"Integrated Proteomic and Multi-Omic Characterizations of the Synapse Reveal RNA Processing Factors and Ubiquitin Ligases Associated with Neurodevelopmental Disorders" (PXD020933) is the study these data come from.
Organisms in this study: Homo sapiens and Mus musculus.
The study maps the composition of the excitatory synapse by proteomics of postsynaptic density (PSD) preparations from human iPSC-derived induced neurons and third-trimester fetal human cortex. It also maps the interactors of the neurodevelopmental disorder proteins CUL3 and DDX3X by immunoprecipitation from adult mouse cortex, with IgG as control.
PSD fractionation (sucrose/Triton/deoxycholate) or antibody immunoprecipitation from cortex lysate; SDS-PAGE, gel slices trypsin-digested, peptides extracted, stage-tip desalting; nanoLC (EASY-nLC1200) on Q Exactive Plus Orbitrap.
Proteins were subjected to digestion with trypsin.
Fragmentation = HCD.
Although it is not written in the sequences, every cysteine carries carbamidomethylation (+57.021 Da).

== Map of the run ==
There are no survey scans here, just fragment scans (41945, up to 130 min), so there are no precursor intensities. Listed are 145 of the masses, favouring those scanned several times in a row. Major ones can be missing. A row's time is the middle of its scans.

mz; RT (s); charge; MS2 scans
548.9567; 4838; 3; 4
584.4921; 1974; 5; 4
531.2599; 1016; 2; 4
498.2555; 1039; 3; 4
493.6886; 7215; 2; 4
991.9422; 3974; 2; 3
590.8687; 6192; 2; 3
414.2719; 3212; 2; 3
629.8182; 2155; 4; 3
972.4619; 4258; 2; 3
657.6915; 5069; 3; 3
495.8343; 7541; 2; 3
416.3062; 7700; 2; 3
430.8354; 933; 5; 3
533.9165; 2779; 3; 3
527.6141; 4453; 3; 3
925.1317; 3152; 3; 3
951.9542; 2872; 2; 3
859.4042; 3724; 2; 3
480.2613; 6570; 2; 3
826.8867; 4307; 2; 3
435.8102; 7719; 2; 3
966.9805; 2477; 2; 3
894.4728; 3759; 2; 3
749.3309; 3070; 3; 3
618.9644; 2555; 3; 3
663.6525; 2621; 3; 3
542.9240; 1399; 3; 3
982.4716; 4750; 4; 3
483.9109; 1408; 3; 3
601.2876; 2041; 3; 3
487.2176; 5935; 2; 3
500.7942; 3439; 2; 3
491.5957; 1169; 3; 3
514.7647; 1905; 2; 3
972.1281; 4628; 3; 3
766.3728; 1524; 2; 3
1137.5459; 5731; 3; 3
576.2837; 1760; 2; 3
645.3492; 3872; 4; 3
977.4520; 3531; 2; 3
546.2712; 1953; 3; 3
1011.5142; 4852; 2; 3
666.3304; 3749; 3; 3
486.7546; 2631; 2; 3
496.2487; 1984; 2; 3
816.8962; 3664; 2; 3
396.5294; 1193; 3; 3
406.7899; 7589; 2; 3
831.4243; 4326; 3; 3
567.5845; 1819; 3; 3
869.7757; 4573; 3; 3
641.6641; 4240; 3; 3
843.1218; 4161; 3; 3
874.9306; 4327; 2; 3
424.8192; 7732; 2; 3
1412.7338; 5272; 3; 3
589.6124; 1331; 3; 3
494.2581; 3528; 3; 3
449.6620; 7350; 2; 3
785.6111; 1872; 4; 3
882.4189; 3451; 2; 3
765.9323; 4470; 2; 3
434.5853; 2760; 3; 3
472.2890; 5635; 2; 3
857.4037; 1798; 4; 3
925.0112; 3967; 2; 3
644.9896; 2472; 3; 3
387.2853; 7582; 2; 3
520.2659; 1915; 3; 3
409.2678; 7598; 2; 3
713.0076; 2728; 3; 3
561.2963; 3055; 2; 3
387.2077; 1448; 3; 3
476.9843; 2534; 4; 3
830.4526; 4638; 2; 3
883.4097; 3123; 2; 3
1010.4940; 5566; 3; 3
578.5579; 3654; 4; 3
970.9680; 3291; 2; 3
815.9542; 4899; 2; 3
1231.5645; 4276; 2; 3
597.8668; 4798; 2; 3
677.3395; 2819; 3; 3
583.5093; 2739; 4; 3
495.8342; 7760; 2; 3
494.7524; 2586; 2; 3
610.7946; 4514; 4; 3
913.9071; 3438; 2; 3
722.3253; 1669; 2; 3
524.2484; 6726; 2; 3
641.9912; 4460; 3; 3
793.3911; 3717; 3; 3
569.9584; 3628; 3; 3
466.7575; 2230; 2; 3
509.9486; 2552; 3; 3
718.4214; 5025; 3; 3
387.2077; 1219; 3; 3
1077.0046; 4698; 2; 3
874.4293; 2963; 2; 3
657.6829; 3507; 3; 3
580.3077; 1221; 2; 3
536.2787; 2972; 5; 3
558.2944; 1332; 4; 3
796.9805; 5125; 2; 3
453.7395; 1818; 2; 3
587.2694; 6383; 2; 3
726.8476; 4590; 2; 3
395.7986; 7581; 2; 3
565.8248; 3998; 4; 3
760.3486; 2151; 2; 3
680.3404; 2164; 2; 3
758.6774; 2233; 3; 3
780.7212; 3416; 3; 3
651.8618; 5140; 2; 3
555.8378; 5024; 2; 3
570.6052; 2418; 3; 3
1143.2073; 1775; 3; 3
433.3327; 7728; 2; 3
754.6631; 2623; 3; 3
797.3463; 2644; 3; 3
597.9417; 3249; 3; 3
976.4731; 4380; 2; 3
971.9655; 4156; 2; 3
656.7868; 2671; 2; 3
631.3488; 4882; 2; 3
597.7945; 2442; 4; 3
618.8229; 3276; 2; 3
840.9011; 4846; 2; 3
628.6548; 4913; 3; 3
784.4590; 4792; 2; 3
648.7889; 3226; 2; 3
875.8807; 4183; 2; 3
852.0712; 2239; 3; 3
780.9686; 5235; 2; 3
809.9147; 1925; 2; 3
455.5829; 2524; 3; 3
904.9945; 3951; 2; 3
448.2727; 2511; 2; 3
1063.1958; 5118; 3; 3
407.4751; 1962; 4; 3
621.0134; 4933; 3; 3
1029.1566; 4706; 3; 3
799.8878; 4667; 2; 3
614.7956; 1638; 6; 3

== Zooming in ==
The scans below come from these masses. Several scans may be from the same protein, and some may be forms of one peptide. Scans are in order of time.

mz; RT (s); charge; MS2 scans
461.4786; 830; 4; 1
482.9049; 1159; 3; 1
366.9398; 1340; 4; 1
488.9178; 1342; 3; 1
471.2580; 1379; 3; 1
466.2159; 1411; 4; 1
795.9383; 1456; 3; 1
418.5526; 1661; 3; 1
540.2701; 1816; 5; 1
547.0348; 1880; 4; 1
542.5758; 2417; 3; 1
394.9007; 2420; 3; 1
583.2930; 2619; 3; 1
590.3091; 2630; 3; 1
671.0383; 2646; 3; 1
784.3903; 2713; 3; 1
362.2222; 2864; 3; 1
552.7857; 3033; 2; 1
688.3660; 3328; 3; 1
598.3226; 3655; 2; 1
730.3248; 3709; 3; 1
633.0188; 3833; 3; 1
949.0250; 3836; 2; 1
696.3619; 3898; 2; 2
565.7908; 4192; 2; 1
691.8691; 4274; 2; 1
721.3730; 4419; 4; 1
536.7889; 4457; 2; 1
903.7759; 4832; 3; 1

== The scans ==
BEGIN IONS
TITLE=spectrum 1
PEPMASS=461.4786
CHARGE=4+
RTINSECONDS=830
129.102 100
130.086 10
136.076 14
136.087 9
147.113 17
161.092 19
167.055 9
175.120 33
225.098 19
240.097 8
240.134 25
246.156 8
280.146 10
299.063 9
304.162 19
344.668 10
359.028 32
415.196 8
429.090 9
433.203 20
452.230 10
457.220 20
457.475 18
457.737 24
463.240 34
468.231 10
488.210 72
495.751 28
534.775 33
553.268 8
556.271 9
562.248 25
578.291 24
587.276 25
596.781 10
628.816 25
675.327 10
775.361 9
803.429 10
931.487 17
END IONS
Matched peaks:
y1 175.12
y2 304.16
y3 433.20
y4 562.25
y5 675.33
y6 803.43
y7 931.49
y8^2 534.78
y9^2 578.29
y10^2 628.82
b4 488.21
b5 587.28
b6^2 344.67
b7 775.36
y3-H2O 415.20
y7-NH3^2 457.74
p-NH3^4 457.22
int SH 225.10
Possible identities:
  SRDEVTSHQKLEEER - 99%

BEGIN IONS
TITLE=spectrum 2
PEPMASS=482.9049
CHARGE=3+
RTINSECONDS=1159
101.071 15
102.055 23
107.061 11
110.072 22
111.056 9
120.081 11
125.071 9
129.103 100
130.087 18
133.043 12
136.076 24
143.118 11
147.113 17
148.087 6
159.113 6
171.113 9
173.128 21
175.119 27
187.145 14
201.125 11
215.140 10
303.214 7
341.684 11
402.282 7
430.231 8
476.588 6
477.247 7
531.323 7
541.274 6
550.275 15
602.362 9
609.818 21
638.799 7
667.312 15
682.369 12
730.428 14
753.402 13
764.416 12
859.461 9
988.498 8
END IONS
Matched peaks:
y1 175.12
y2 303.21
y3 402.28
y4 531.32
y5 602.36
y7 730.43
y8 859.46
y8^2 430.23
y9 988.50
y11^2 638.80
y12^2 667.31
b2 171.11
y10-NH3^2 550.28
a2 143.12
imm Q 101.07
imm E 102.06
imm C(cam) 133.04
Possible identities:
  LGCQEEGAAEVKR - 99%

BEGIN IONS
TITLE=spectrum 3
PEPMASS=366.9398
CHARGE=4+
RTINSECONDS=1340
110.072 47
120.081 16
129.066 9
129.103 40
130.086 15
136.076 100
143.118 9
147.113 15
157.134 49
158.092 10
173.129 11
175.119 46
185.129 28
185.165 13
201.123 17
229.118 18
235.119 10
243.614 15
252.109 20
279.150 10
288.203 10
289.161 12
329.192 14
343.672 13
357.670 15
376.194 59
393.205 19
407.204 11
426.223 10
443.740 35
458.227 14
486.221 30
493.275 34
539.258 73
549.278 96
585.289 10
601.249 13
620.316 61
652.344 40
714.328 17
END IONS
Matched peaks:
y1 175.12
y2 289.16
y3 376.19
y4 539.26
y5 652.34
b2 229.12
b6 714.33
b6^2 357.67
b7^2 407.20
y1-NH3 158.09
a2 201.12
int PH 235.12
int HN 252.11
int PHNH 486.22
int PHNHV 585.29
imm H 110.07
imm Y 136.08
Possible identities:
  LDPHNHVLYSNR - 99%

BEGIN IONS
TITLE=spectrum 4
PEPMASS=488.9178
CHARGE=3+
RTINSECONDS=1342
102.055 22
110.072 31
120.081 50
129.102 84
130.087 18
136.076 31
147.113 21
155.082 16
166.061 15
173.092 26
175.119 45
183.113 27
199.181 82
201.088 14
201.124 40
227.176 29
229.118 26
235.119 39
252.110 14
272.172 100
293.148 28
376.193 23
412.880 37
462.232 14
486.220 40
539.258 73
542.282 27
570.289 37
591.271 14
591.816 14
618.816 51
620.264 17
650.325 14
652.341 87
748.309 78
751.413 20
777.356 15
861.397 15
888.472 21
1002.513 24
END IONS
The same neutral mass as scan 3, in a different charge state and at about the same time. The peaks in common include scan 3's b2, y1, y3, y4 and y5.
Matched peaks:
y1 175.12
y3 376.19
y4 539.26
y5 652.34
y6 751.41
y7 888.47
y8 1002.51
y9^2 570.29
y10^2 618.82
y10^3 412.88
b2 229.12
a2 201.12
int PHNH 486.22
imm H 110.07
imm Y 136.08
Possible identities:
  LDPHNHVLYSNR - 99%

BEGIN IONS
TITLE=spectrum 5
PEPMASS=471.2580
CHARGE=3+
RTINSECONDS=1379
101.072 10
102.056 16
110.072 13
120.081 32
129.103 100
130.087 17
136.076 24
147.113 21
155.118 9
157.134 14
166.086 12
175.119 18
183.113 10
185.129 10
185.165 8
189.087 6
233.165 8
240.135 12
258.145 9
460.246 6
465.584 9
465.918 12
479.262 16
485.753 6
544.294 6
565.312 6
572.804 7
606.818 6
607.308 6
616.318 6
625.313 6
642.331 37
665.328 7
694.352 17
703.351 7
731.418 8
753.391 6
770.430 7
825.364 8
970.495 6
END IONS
Matched peaks:
y1 147.11
y4 479.26
y4^2 240.14
y5 642.33
y8 970.50
y8^2 485.75
y10^2 606.82
y1-H2O 129.10
y1-NH3 130.09
y2-NH3 258.15
y6-NH3 753.39
b2-NH3 183.11
b6-NH3 625.31
p-NH3^3 465.58
int AL-CO 157.13
int AL 185.13
imm Q 101.07
imm E 102.06
imm F 120.08
imm Y 136.08
p-NH3^3+i 465.92
Possible identities:
  KALEAEKYGFQK - 90%

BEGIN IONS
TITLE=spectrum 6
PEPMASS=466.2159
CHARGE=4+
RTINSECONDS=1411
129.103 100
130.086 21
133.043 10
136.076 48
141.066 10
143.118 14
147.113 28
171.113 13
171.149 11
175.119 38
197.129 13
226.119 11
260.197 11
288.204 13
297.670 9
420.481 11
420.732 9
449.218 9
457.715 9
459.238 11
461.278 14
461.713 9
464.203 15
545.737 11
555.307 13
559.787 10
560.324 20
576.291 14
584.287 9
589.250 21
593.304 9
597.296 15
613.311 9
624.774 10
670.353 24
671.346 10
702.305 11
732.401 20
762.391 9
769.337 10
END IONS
Matched peaks:
y1 147.11
y7^2 464.20
y8^2 545.74
y9^2 589.25
y10^2 624.77
y1-H2O 129.10
y1-NH3 130.09
b5-NH3 597.30
p-H2O^4 461.71
imm C(cam) 133.04
imm Y 136.08
Possible identities:
  QLDKEASYYRDECGK - 90%

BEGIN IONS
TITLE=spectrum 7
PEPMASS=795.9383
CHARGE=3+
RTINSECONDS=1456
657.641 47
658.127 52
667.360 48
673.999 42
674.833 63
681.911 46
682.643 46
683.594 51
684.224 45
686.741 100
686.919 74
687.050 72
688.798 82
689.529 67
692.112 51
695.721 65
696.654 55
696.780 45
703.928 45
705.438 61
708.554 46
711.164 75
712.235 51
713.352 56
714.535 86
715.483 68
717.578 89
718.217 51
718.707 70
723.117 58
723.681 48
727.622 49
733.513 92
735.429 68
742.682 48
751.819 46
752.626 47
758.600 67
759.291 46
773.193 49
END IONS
Matched peaks: no assignments
Possible identities: no confident match

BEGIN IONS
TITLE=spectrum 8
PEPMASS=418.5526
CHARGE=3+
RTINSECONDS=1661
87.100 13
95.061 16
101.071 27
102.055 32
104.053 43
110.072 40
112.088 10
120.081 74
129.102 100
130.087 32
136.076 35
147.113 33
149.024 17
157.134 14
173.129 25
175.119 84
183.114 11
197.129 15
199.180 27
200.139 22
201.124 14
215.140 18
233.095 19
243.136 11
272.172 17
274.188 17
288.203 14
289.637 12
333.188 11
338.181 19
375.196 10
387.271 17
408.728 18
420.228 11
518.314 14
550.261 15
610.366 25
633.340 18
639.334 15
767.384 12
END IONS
Matched peaks:
y1 175.12
y5 639.33
y6 767.38
a2 233.10
imm Q 101.07
imm E 102.06
imm M 104.05
imm H 110.07
imm R-NH3 112.09
Possible identities:
  MELLQQAHQR - 65%

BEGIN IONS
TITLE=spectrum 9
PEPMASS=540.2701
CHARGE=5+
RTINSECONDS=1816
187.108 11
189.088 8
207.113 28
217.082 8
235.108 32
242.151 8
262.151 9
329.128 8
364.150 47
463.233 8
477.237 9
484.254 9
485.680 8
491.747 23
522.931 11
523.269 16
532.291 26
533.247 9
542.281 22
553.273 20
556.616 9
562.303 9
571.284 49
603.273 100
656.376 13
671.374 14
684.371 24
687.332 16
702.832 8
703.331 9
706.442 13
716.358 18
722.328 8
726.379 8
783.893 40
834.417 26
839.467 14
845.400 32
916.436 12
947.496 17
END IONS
Matched peaks:
y7 687.33
y15^2 783.89
y15^3 522.93
y16^2 834.42
y16^3 556.62
b4 484.25
b5 571.28
b6 684.37
b5-H2O 553.27
a6 656.38
y15^3+i 523.27
Possible identities:
  TRPESICSVTPSTHDKTLGPGAEEK - 90%

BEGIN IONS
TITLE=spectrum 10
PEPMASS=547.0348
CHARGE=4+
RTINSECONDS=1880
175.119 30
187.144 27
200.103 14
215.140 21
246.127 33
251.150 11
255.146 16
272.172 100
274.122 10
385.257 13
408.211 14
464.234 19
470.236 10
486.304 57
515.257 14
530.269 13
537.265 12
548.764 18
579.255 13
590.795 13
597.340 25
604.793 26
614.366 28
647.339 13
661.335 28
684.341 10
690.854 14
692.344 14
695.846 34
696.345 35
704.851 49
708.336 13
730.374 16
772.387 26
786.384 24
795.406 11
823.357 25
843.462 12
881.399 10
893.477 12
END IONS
Matched peaks:
y1 175.12
y2 272.17
y3 385.26
y4 486.30
y5 614.37
b4 408.21
b11^2 604.79
b12^2 661.34
b13^2 704.85
b13^3 470.24
b14^2 786.38
y2-NH3 255.15
y5-NH3 597.34
b13-H2O^2 695.85
b13-NH3^2 696.35
int TL-CO 187.14
int TL 215.14
Possible identities:
  GRGHEEETRGVISYQTLPR - 99%

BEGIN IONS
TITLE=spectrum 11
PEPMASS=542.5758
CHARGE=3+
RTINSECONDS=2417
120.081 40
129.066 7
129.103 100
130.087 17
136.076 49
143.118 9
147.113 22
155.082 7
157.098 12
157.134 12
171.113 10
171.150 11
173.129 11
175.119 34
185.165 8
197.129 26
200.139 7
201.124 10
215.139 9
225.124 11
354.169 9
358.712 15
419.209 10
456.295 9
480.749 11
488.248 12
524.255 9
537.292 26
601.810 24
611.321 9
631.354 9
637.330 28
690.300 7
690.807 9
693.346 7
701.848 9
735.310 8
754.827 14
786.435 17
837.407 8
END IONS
Matched peaks:
y1 147.11
y12^2 735.31
b2 157.10
y1-NH3 130.09
a2 129.10
imm F 120.08
imm Y 136.08
Possible identities:
  GVNLDHTDDDFYSK - 60%

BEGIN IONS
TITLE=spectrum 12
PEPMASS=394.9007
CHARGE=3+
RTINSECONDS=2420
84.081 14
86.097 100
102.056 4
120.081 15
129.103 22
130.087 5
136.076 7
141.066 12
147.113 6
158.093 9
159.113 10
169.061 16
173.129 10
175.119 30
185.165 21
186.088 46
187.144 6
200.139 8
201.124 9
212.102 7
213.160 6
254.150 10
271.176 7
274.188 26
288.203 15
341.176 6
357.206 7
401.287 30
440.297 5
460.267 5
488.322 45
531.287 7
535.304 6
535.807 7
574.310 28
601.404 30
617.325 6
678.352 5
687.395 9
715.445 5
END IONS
Matched peaks:
y1 175.12
y2 274.19
y5 617.33
y9^2 535.30
y9^3 357.21
y1-NH3 158.09
imm K-NH3 84.08
imm L/I 86.10
imm E 102.06
y9^2+i 535.81
Possible identities:
  LPNLKEVDVR - 90%

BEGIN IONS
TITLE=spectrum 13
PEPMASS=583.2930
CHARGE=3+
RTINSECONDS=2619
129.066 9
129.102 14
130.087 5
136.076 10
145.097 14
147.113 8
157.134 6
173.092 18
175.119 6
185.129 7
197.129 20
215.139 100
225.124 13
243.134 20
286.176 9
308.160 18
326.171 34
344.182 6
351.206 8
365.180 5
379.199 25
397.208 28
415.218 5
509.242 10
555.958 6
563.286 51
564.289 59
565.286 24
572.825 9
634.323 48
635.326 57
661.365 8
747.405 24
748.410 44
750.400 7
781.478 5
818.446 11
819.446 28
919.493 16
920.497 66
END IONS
Matched peaks:
y1 147.11
y11^2 635.33
b6 748.41
y1-H2O 129.10
y1-NH3 130.09
y13-H2O^2 750.40
Possible identities:
  TEFTLRGFSSAKEM(ox)K - 55%
  CTKHNWKLDVSTMK - 5%
The fragments do not clearly separate these candidates.

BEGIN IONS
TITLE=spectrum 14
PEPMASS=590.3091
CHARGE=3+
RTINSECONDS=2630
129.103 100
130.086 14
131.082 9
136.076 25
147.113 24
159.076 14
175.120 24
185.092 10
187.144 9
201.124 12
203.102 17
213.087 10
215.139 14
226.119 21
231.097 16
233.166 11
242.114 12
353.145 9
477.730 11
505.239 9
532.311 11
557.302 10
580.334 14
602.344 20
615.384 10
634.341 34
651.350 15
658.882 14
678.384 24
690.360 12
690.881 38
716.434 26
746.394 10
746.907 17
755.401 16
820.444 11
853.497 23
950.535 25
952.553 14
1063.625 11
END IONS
Matched peaks:
y1 147.11
y6 678.38
y9 950.54
y10 1063.63
y10^2 532.31
y12^2 634.34
y13^2 690.88
y14^2 755.40
b2 159.08
y1-H2O 129.10
y1-NH3 130.09
y12-CH4SO^2 602.34
y13-CH4SO^2 658.88
y14-H2O^2 746.39
b3-H2O 242.11
a2 131.08
Possible identities:
  GTTEIGM(ox)IGSKPFSTVK - 99%

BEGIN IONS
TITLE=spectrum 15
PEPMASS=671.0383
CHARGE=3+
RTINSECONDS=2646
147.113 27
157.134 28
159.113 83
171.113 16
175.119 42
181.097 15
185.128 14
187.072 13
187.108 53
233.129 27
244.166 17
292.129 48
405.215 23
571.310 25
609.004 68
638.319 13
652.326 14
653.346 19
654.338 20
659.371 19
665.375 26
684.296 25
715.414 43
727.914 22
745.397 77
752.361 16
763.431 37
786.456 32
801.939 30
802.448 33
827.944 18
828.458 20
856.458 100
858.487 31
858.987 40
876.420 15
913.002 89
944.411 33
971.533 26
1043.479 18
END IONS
Matched peaks:
y1 175.12
y13^2 727.91
y14^2 763.43
y15^2 827.94
y16^2 856.46
y16^3 571.31
y17^2 913.00
y17^3 609.00
b2 187.11
a2 159.11
Possible identities:
  SVLGEADQKGSLVAPDRLR - 90%

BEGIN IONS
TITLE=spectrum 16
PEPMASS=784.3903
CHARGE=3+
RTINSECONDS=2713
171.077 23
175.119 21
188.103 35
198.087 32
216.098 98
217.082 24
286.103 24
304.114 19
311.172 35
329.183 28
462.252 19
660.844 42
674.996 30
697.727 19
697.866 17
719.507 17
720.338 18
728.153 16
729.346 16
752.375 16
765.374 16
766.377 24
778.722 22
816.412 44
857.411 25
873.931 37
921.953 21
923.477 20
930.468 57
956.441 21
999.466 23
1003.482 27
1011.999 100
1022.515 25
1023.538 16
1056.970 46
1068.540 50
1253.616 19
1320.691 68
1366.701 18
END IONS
Matched peaks:
y8^2 462.25
y11 1253.62
y12 1366.70
y14^2 816.41
y15^2 873.93
y16^2 930.47
y17^2 1012.00
y18^2 1068.54
b2 216.10
b3 329.18
b7 857.41
y16-NH3^2 921.95
y17-NH3^2 1003.48
b2-H2O 198.09
b3-H2O 311.17
b17-NH3^2 956.44
a2 188.10
p-NH3^3 778.72
Possible identities:
  NTIYLDHQLSQDEGRGTLYK - 90%

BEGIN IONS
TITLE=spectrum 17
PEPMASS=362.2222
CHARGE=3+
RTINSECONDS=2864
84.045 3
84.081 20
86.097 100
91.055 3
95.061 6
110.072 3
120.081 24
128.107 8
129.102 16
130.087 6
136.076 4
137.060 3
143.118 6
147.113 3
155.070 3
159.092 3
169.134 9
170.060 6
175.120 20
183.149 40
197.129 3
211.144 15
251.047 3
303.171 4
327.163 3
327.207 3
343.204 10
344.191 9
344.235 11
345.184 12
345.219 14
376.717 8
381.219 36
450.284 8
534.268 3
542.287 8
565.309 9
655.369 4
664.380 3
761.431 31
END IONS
Matched peaks:
y1 175.12
y3 450.28
y4 565.31
y5 664.38
y6 761.43
y6^2 381.22
b2 211.14
a2 183.15
int PV-CO 169.13
int PV 197.13
imm K-NH3 84.08
imm L/I 86.10
imm F 120.08
Possible identities:
  LPIPVDKFR - 99%

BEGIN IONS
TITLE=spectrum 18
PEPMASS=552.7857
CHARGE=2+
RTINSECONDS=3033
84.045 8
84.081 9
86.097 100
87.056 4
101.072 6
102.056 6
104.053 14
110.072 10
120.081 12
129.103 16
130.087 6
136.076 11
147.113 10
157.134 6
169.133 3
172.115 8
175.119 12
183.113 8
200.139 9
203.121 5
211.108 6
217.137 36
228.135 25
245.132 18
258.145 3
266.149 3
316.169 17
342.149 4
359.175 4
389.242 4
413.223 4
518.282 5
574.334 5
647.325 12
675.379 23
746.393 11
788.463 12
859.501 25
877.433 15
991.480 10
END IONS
Matched peaks:
y1 147.11
y3 389.24
y4 518.28
y5 647.33
y6 746.39
y7 877.43
y8 991.48
b2 228.14
b3 359.18
y1-H2O 129.10
y1-NH3 130.09
y2-H2O 258.15
b2-NH3 211.11
b3-NH3 342.15
a2 200.14
imm E-H2O 84.05
imm K-NH3 84.08
imm L/I 86.10
imm N 87.06
imm E 102.06
imm M 104.05
Possible identities:
  INMVEELEK - 99%
Apparently also in the isolation window: MLAITANTLR [z=2] - y1 175.12, b2 245.13, b3 316.17, y5 574.33, y6 675.38, y7 788.46, y8 859.50

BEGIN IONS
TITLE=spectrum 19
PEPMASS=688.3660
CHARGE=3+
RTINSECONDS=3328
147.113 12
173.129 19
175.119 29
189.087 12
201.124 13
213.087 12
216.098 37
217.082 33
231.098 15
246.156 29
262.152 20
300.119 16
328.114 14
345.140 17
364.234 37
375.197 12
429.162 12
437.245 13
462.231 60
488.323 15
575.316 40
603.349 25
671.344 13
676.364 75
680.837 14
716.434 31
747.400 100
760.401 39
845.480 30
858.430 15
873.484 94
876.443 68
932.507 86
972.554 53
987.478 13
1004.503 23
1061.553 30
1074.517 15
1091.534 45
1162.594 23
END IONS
Matched peaks:
y1 175.12
y2 246.16
y3 375.20
y4 462.23
y5 575.32
y6 676.36
y7 747.40
y8 876.44
y9 1004.50
y10 1091.53
b3 364.23
b7 760.40
b8 873.48
b8^2 437.25
b9 972.55
y8-H2O 858.43
y9-NH3 987.48
y10-NH3 1074.52
int LS-CO 173.13
int SE-CO 189.09
int LS 201.12
int PD 213.09
int SQ 216.10
int SE 217.08
int SPD 300.12
int SQE 345.14
Possible identities:
  LLHPSPDLVSQEATLSEAR - 99%

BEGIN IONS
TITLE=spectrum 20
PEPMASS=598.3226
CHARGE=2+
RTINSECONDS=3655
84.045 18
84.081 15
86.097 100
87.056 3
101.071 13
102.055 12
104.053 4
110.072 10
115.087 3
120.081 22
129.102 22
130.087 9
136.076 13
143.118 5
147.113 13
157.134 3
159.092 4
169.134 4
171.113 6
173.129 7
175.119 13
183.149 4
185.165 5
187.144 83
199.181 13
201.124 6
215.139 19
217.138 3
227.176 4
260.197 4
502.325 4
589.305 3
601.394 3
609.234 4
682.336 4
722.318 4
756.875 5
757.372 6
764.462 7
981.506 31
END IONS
Matched peaks:
y1 147.11
y2 260.20
y4 502.33
y5 601.39
y6 764.46
y8 981.51
b2 215.14
y1-H2O 129.10
y1-NH3 130.09
a2 187.14
int LG-CO 143.12
int LG 171.11
int IL-CO 199.18
int IL 227.18
imm E-H2O 84.05
imm K-NH3 84.08
imm L/I 86.10
imm E 102.06
imm Y 136.08
Possible identities:
  TLGCYVEILK - 99%

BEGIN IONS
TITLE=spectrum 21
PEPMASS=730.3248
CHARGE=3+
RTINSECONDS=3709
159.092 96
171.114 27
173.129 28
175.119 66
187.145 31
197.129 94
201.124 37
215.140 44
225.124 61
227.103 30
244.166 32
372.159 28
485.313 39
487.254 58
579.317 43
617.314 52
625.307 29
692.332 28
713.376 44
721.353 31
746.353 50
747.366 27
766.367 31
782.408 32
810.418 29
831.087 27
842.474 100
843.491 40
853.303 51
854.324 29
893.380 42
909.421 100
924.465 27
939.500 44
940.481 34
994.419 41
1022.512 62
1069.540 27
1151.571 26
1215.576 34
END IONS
Matched peaks:
y1 175.12
y4 617.31
y5 746.35
y6 909.42
y7 1022.51
b7 853.30
imm W 159.09
Possible identities:
  SMRDDTM(ox)WQLYEWQQR - 65%
  SM(ox)RDDTMWQLYEWQQR - 25%
These differ only in where the modification sits.

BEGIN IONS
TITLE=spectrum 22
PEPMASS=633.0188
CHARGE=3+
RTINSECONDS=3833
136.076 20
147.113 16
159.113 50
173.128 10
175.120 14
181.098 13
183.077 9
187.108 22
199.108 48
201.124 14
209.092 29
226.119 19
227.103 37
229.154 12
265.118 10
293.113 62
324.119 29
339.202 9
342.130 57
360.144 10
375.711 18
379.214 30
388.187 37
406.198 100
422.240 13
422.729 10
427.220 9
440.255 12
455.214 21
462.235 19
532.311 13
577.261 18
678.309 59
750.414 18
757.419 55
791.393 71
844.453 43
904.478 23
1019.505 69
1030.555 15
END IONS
Matched peaks:
y1 147.11
y5 532.31
y7 757.42
y7^2 379.21
y8 844.45
y8^2 422.73
y10 1030.56
b2 187.11
a2 159.11
int PAG 226.12
int PAGL 339.20
Possible identities:
  SVPAGLTLQSVSPQSLQGK - 90%

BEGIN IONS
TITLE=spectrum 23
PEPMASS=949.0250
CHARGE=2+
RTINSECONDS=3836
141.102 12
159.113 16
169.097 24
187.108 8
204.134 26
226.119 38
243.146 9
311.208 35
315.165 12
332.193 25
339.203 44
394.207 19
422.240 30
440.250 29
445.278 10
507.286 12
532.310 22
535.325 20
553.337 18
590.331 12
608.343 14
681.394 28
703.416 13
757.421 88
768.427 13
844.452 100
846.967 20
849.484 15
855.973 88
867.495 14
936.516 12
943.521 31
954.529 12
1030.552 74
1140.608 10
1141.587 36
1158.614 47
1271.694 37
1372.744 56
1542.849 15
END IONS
The same neutral mass as scan 22, in a different charge state and at about the same time. Recurring here: that scan's b2, y5, y7, y8 and y10.
Matched peaks:
y2 204.13
y3 332.19
y4 445.28
y5 532.31
y7 757.42
y8 844.45
y9 943.52
y10 1030.55
y11 1158.61
y12 1271.69
y13 1372.74
y15 1542.85
y17^2 855.97
b2 187.11
b9 867.50
b10 954.53
y3-NH3 315.17
y11-NH3 1141.59
y17-H2O^2 846.97
b2-H2O 169.10
b5-H2O 394.21
b7-H2O 608.34
b9-H2O 849.48
b10-H2O 936.52
a2 159.11
int PQ 226.12
int PAGL 339.20
int PAGLT 440.25
int PAGLTL 553.34
Possible identities:
  SVPAGLTLQSVSPQSLQGK - 99%

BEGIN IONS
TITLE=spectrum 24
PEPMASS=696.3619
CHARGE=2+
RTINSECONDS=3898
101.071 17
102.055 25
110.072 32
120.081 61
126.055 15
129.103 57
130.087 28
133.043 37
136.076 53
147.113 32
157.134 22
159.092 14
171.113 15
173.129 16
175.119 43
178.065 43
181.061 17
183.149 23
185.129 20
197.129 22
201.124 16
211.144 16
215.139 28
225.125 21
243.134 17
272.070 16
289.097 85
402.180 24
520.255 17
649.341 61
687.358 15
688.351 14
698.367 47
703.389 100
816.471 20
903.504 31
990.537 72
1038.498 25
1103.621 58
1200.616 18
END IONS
Matched peaks:
y1 175.12
y6 703.39
y7 816.47
y8 903.50
y9 990.54
y10 1103.62
b2 289.10
b3 402.18
b2-NH3 272.07
a1 133.04
p-H2O^2 687.36
int LS-CO 173.13
int LP-CO 183.15
int LS 201.12
int LP 211.14
imm Q 101.07
imm F 120.08
Possible identities:
  CQLSSLPGNIFR - 99%

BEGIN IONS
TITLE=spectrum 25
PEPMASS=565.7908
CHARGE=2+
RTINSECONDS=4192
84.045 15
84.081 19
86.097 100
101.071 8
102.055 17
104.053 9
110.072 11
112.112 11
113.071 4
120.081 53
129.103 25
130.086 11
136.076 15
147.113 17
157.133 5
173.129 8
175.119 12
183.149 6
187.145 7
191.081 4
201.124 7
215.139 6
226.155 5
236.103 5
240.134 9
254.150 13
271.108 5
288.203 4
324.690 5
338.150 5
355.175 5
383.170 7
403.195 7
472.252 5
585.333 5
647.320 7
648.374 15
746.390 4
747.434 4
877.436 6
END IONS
Relative to scan 18, this peptide measures about 26.01 Da heavier. Shared peaks include scan 18's y1, y5, y6 and y7. Shifted by that mass: that scan's b2 to 254.15.
Matched peaks:
y1 147.11
y5 647.32
y6 746.39
y7 877.44
b2 254.15
y1-H2O 129.10
y1-NH3 130.09
a1 112.11
a2 226.16
imm E-H2O 84.05
imm K-NH3 84.08
imm L/I 86.10
imm E 102.06
imm M 104.05
Possible identities:
  (+26)-INMVEELEK - 65%

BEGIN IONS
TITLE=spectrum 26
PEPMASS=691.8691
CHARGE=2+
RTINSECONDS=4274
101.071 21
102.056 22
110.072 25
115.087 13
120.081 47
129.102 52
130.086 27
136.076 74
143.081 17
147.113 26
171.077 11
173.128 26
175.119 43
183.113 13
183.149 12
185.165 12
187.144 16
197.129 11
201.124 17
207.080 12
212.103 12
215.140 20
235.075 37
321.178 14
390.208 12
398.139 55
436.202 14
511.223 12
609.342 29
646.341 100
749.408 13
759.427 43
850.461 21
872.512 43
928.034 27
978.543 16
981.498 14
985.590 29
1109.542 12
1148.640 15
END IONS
Matched peaks:
y1 147.11
y3 321.18
y4 436.20
y6 646.34
y7 759.43
y8 872.51
y9 985.59
b2 235.08
b3 398.14
b4 511.22
y1-H2O 129.10
y1-NH3 130.09
y11-H2O^2 609.34
b2-CH4SO 171.08
a2 207.08
imm Y 136.08
Possible identities:
  M(ox)SYLLLPLDSSK - 99%

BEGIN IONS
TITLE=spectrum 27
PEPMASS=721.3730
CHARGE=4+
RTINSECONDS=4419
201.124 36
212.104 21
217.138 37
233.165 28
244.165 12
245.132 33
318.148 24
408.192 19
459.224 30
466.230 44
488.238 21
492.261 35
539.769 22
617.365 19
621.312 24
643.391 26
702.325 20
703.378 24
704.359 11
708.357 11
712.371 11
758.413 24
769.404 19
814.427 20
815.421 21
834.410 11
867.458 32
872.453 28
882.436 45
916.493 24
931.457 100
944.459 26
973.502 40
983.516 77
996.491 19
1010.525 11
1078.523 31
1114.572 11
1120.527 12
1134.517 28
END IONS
Matched peaks:
y4 488.24
y7 834.41
y8 931.46
y8^2 466.23
y9 1078.52
y9^2 539.77
b3 318.15
y8-CH4SO 867.46
Possible identities:
  VAM(ox)FLTDSNNIKEVLLFPAM(ox)KPEDK - 60%

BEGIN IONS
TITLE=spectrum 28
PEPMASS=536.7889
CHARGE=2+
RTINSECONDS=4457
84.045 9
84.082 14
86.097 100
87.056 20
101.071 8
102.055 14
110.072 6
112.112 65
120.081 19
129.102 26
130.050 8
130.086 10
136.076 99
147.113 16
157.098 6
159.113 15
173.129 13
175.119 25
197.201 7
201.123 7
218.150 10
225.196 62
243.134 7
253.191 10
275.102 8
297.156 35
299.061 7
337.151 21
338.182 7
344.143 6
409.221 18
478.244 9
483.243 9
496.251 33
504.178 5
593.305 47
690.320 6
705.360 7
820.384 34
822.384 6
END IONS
Matched peaks:
y1 147.11
y2 218.15
y6 705.36
y7 820.38
b2 253.19
b4 483.24
y1-H2O 129.10
y1-NH3 130.09
y2-NH3 201.12
a1 112.11
a2 225.20
int LDD 344.14
int DDIC 504.18
imm K-NH3 84.08
imm L/I 86.10
Possible identities:
  (+26)-ILDDICVAK - 85%

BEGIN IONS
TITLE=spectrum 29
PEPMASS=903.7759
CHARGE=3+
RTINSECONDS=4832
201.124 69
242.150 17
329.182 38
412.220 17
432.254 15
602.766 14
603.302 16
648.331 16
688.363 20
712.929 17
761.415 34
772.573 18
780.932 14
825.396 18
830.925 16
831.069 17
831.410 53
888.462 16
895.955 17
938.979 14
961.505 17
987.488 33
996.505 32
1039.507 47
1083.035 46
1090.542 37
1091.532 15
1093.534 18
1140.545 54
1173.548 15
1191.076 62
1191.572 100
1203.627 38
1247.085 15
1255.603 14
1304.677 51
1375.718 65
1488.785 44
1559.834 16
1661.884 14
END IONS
Matched peaks:
y3 432.25
y5 648.33
y6 761.42
y8 961.51
y9 1090.54
y10 1203.63
y11 1304.68
y12 1375.72
y12^2 688.36
y13 1488.79
y14 1559.83
y16^2 888.46
y17^2 938.98
y19^2 1039.51
y20^2 1083.04
y21^2 1140.55
y22^2 1191.08
b2 201.12
b3 329.18
y18-NH3^2 987.49
b4-H2O 412.22
int LQ 242.15
y22^2+i 1191.57
Possible identities:
  SLQTDSSNTDTALATLEEALSEKER - 99%

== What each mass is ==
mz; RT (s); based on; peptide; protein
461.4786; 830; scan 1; SRDEVTSHQKLEEER; CLIP1
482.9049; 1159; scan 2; LGCQEEGAAEVKR; GRK5
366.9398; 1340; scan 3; LDPHNHVLYSNR; STIP1
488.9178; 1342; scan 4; LDPHNHVLYSNR; STIP1
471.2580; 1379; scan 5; KALEAEKYGFQK; PLEKHA5
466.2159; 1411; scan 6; QLDKEASYYRDECGK; ERC2
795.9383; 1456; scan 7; unknown; -
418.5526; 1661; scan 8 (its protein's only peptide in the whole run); MELLQQAHQR (uncertain); JAKMIP2, if the peptide is right (rests on one peptide)
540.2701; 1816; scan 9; TRPESICSVTPSTHDKTLGPGAEEK; PLEKHA5
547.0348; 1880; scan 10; GRGHEEETRGVISYQTLPR; PLEKHA5
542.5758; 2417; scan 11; GVNLDHTDDDFYSK (uncertain); GRK5, if the peptide is right
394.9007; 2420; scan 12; LPNLKEVDVR; CMIP
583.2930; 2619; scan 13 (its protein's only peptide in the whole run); TEFTLRGFSSAKEM(ox)K (uncertain); Matn2, if the peptide is right (rests on one peptide)
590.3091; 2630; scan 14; GTTEIGM(ox)IGSKPFSTVK; PLEKHA5
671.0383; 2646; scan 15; SVLGEADQKGSLVAPDRLR; AARS1
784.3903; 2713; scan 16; NTIYLDHQLSQDEGRGTLYK; a variant or close relative of PLEKHA5
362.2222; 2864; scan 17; LPIPVDKFR; DOCK4
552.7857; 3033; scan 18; INMVEELEK; KARS1
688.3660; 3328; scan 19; LLHPSPDLVSQEATLSEAR; CMIP
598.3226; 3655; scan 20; TLGCYVEILK; CMIP
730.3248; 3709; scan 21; SMRDDTM(ox)WQLYEWQQR (site uncertain); PLEKHA5
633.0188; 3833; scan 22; SVPAGLTLQSVSPQSLQGK; PLEKHA5
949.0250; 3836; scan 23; SVPAGLTLQSVSPQSLQGK; PLEKHA5
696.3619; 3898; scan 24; CQLSSLPGNIFR; RTN4RL2
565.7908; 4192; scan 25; (+26)-INMVEELEK (uncertain); KARS1, if the peptide is right
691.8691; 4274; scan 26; M(ox)SYLLLPLDSSK; SBF1
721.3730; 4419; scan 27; VAM(ox)FLTDSNNIKEVLLFPAM(ox)KPEDK (uncertain); KARS1, if the peptide is right
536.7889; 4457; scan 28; (+26)-ILDDICVAK; KARS1
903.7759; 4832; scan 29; SLQTDSSNTDTALATLEEALSEKER; ERC2

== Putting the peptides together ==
- Scans 5, 9, 10, 14, 16, 21, 22 and 23: 7 peptides of Pleckstrin homology domain-containing family A member 5 (PLEKHA5, Q9HAU0) or of its close relatives.
- Scans 6 and 29: 2 peptides of ERC protein 2 (ERC2, O15083). These scans cover residues 571-595 and 707-721 of its 957 residues.
- Scans 12, 19 and 20: 3 peptides of C-Maf-inducing protein (CMIP, Q8IY22). These scans cover residues 373-391, 452-461 and 759-768 of its 773 residues.
- Scans 18 and 28: 2 peptides of Lysine--tRNA ligase (KARS1, Q15046). These scans cover residues 394-402 and 422-430 of its 597 residues. Scans 25 and 27 may belong here too.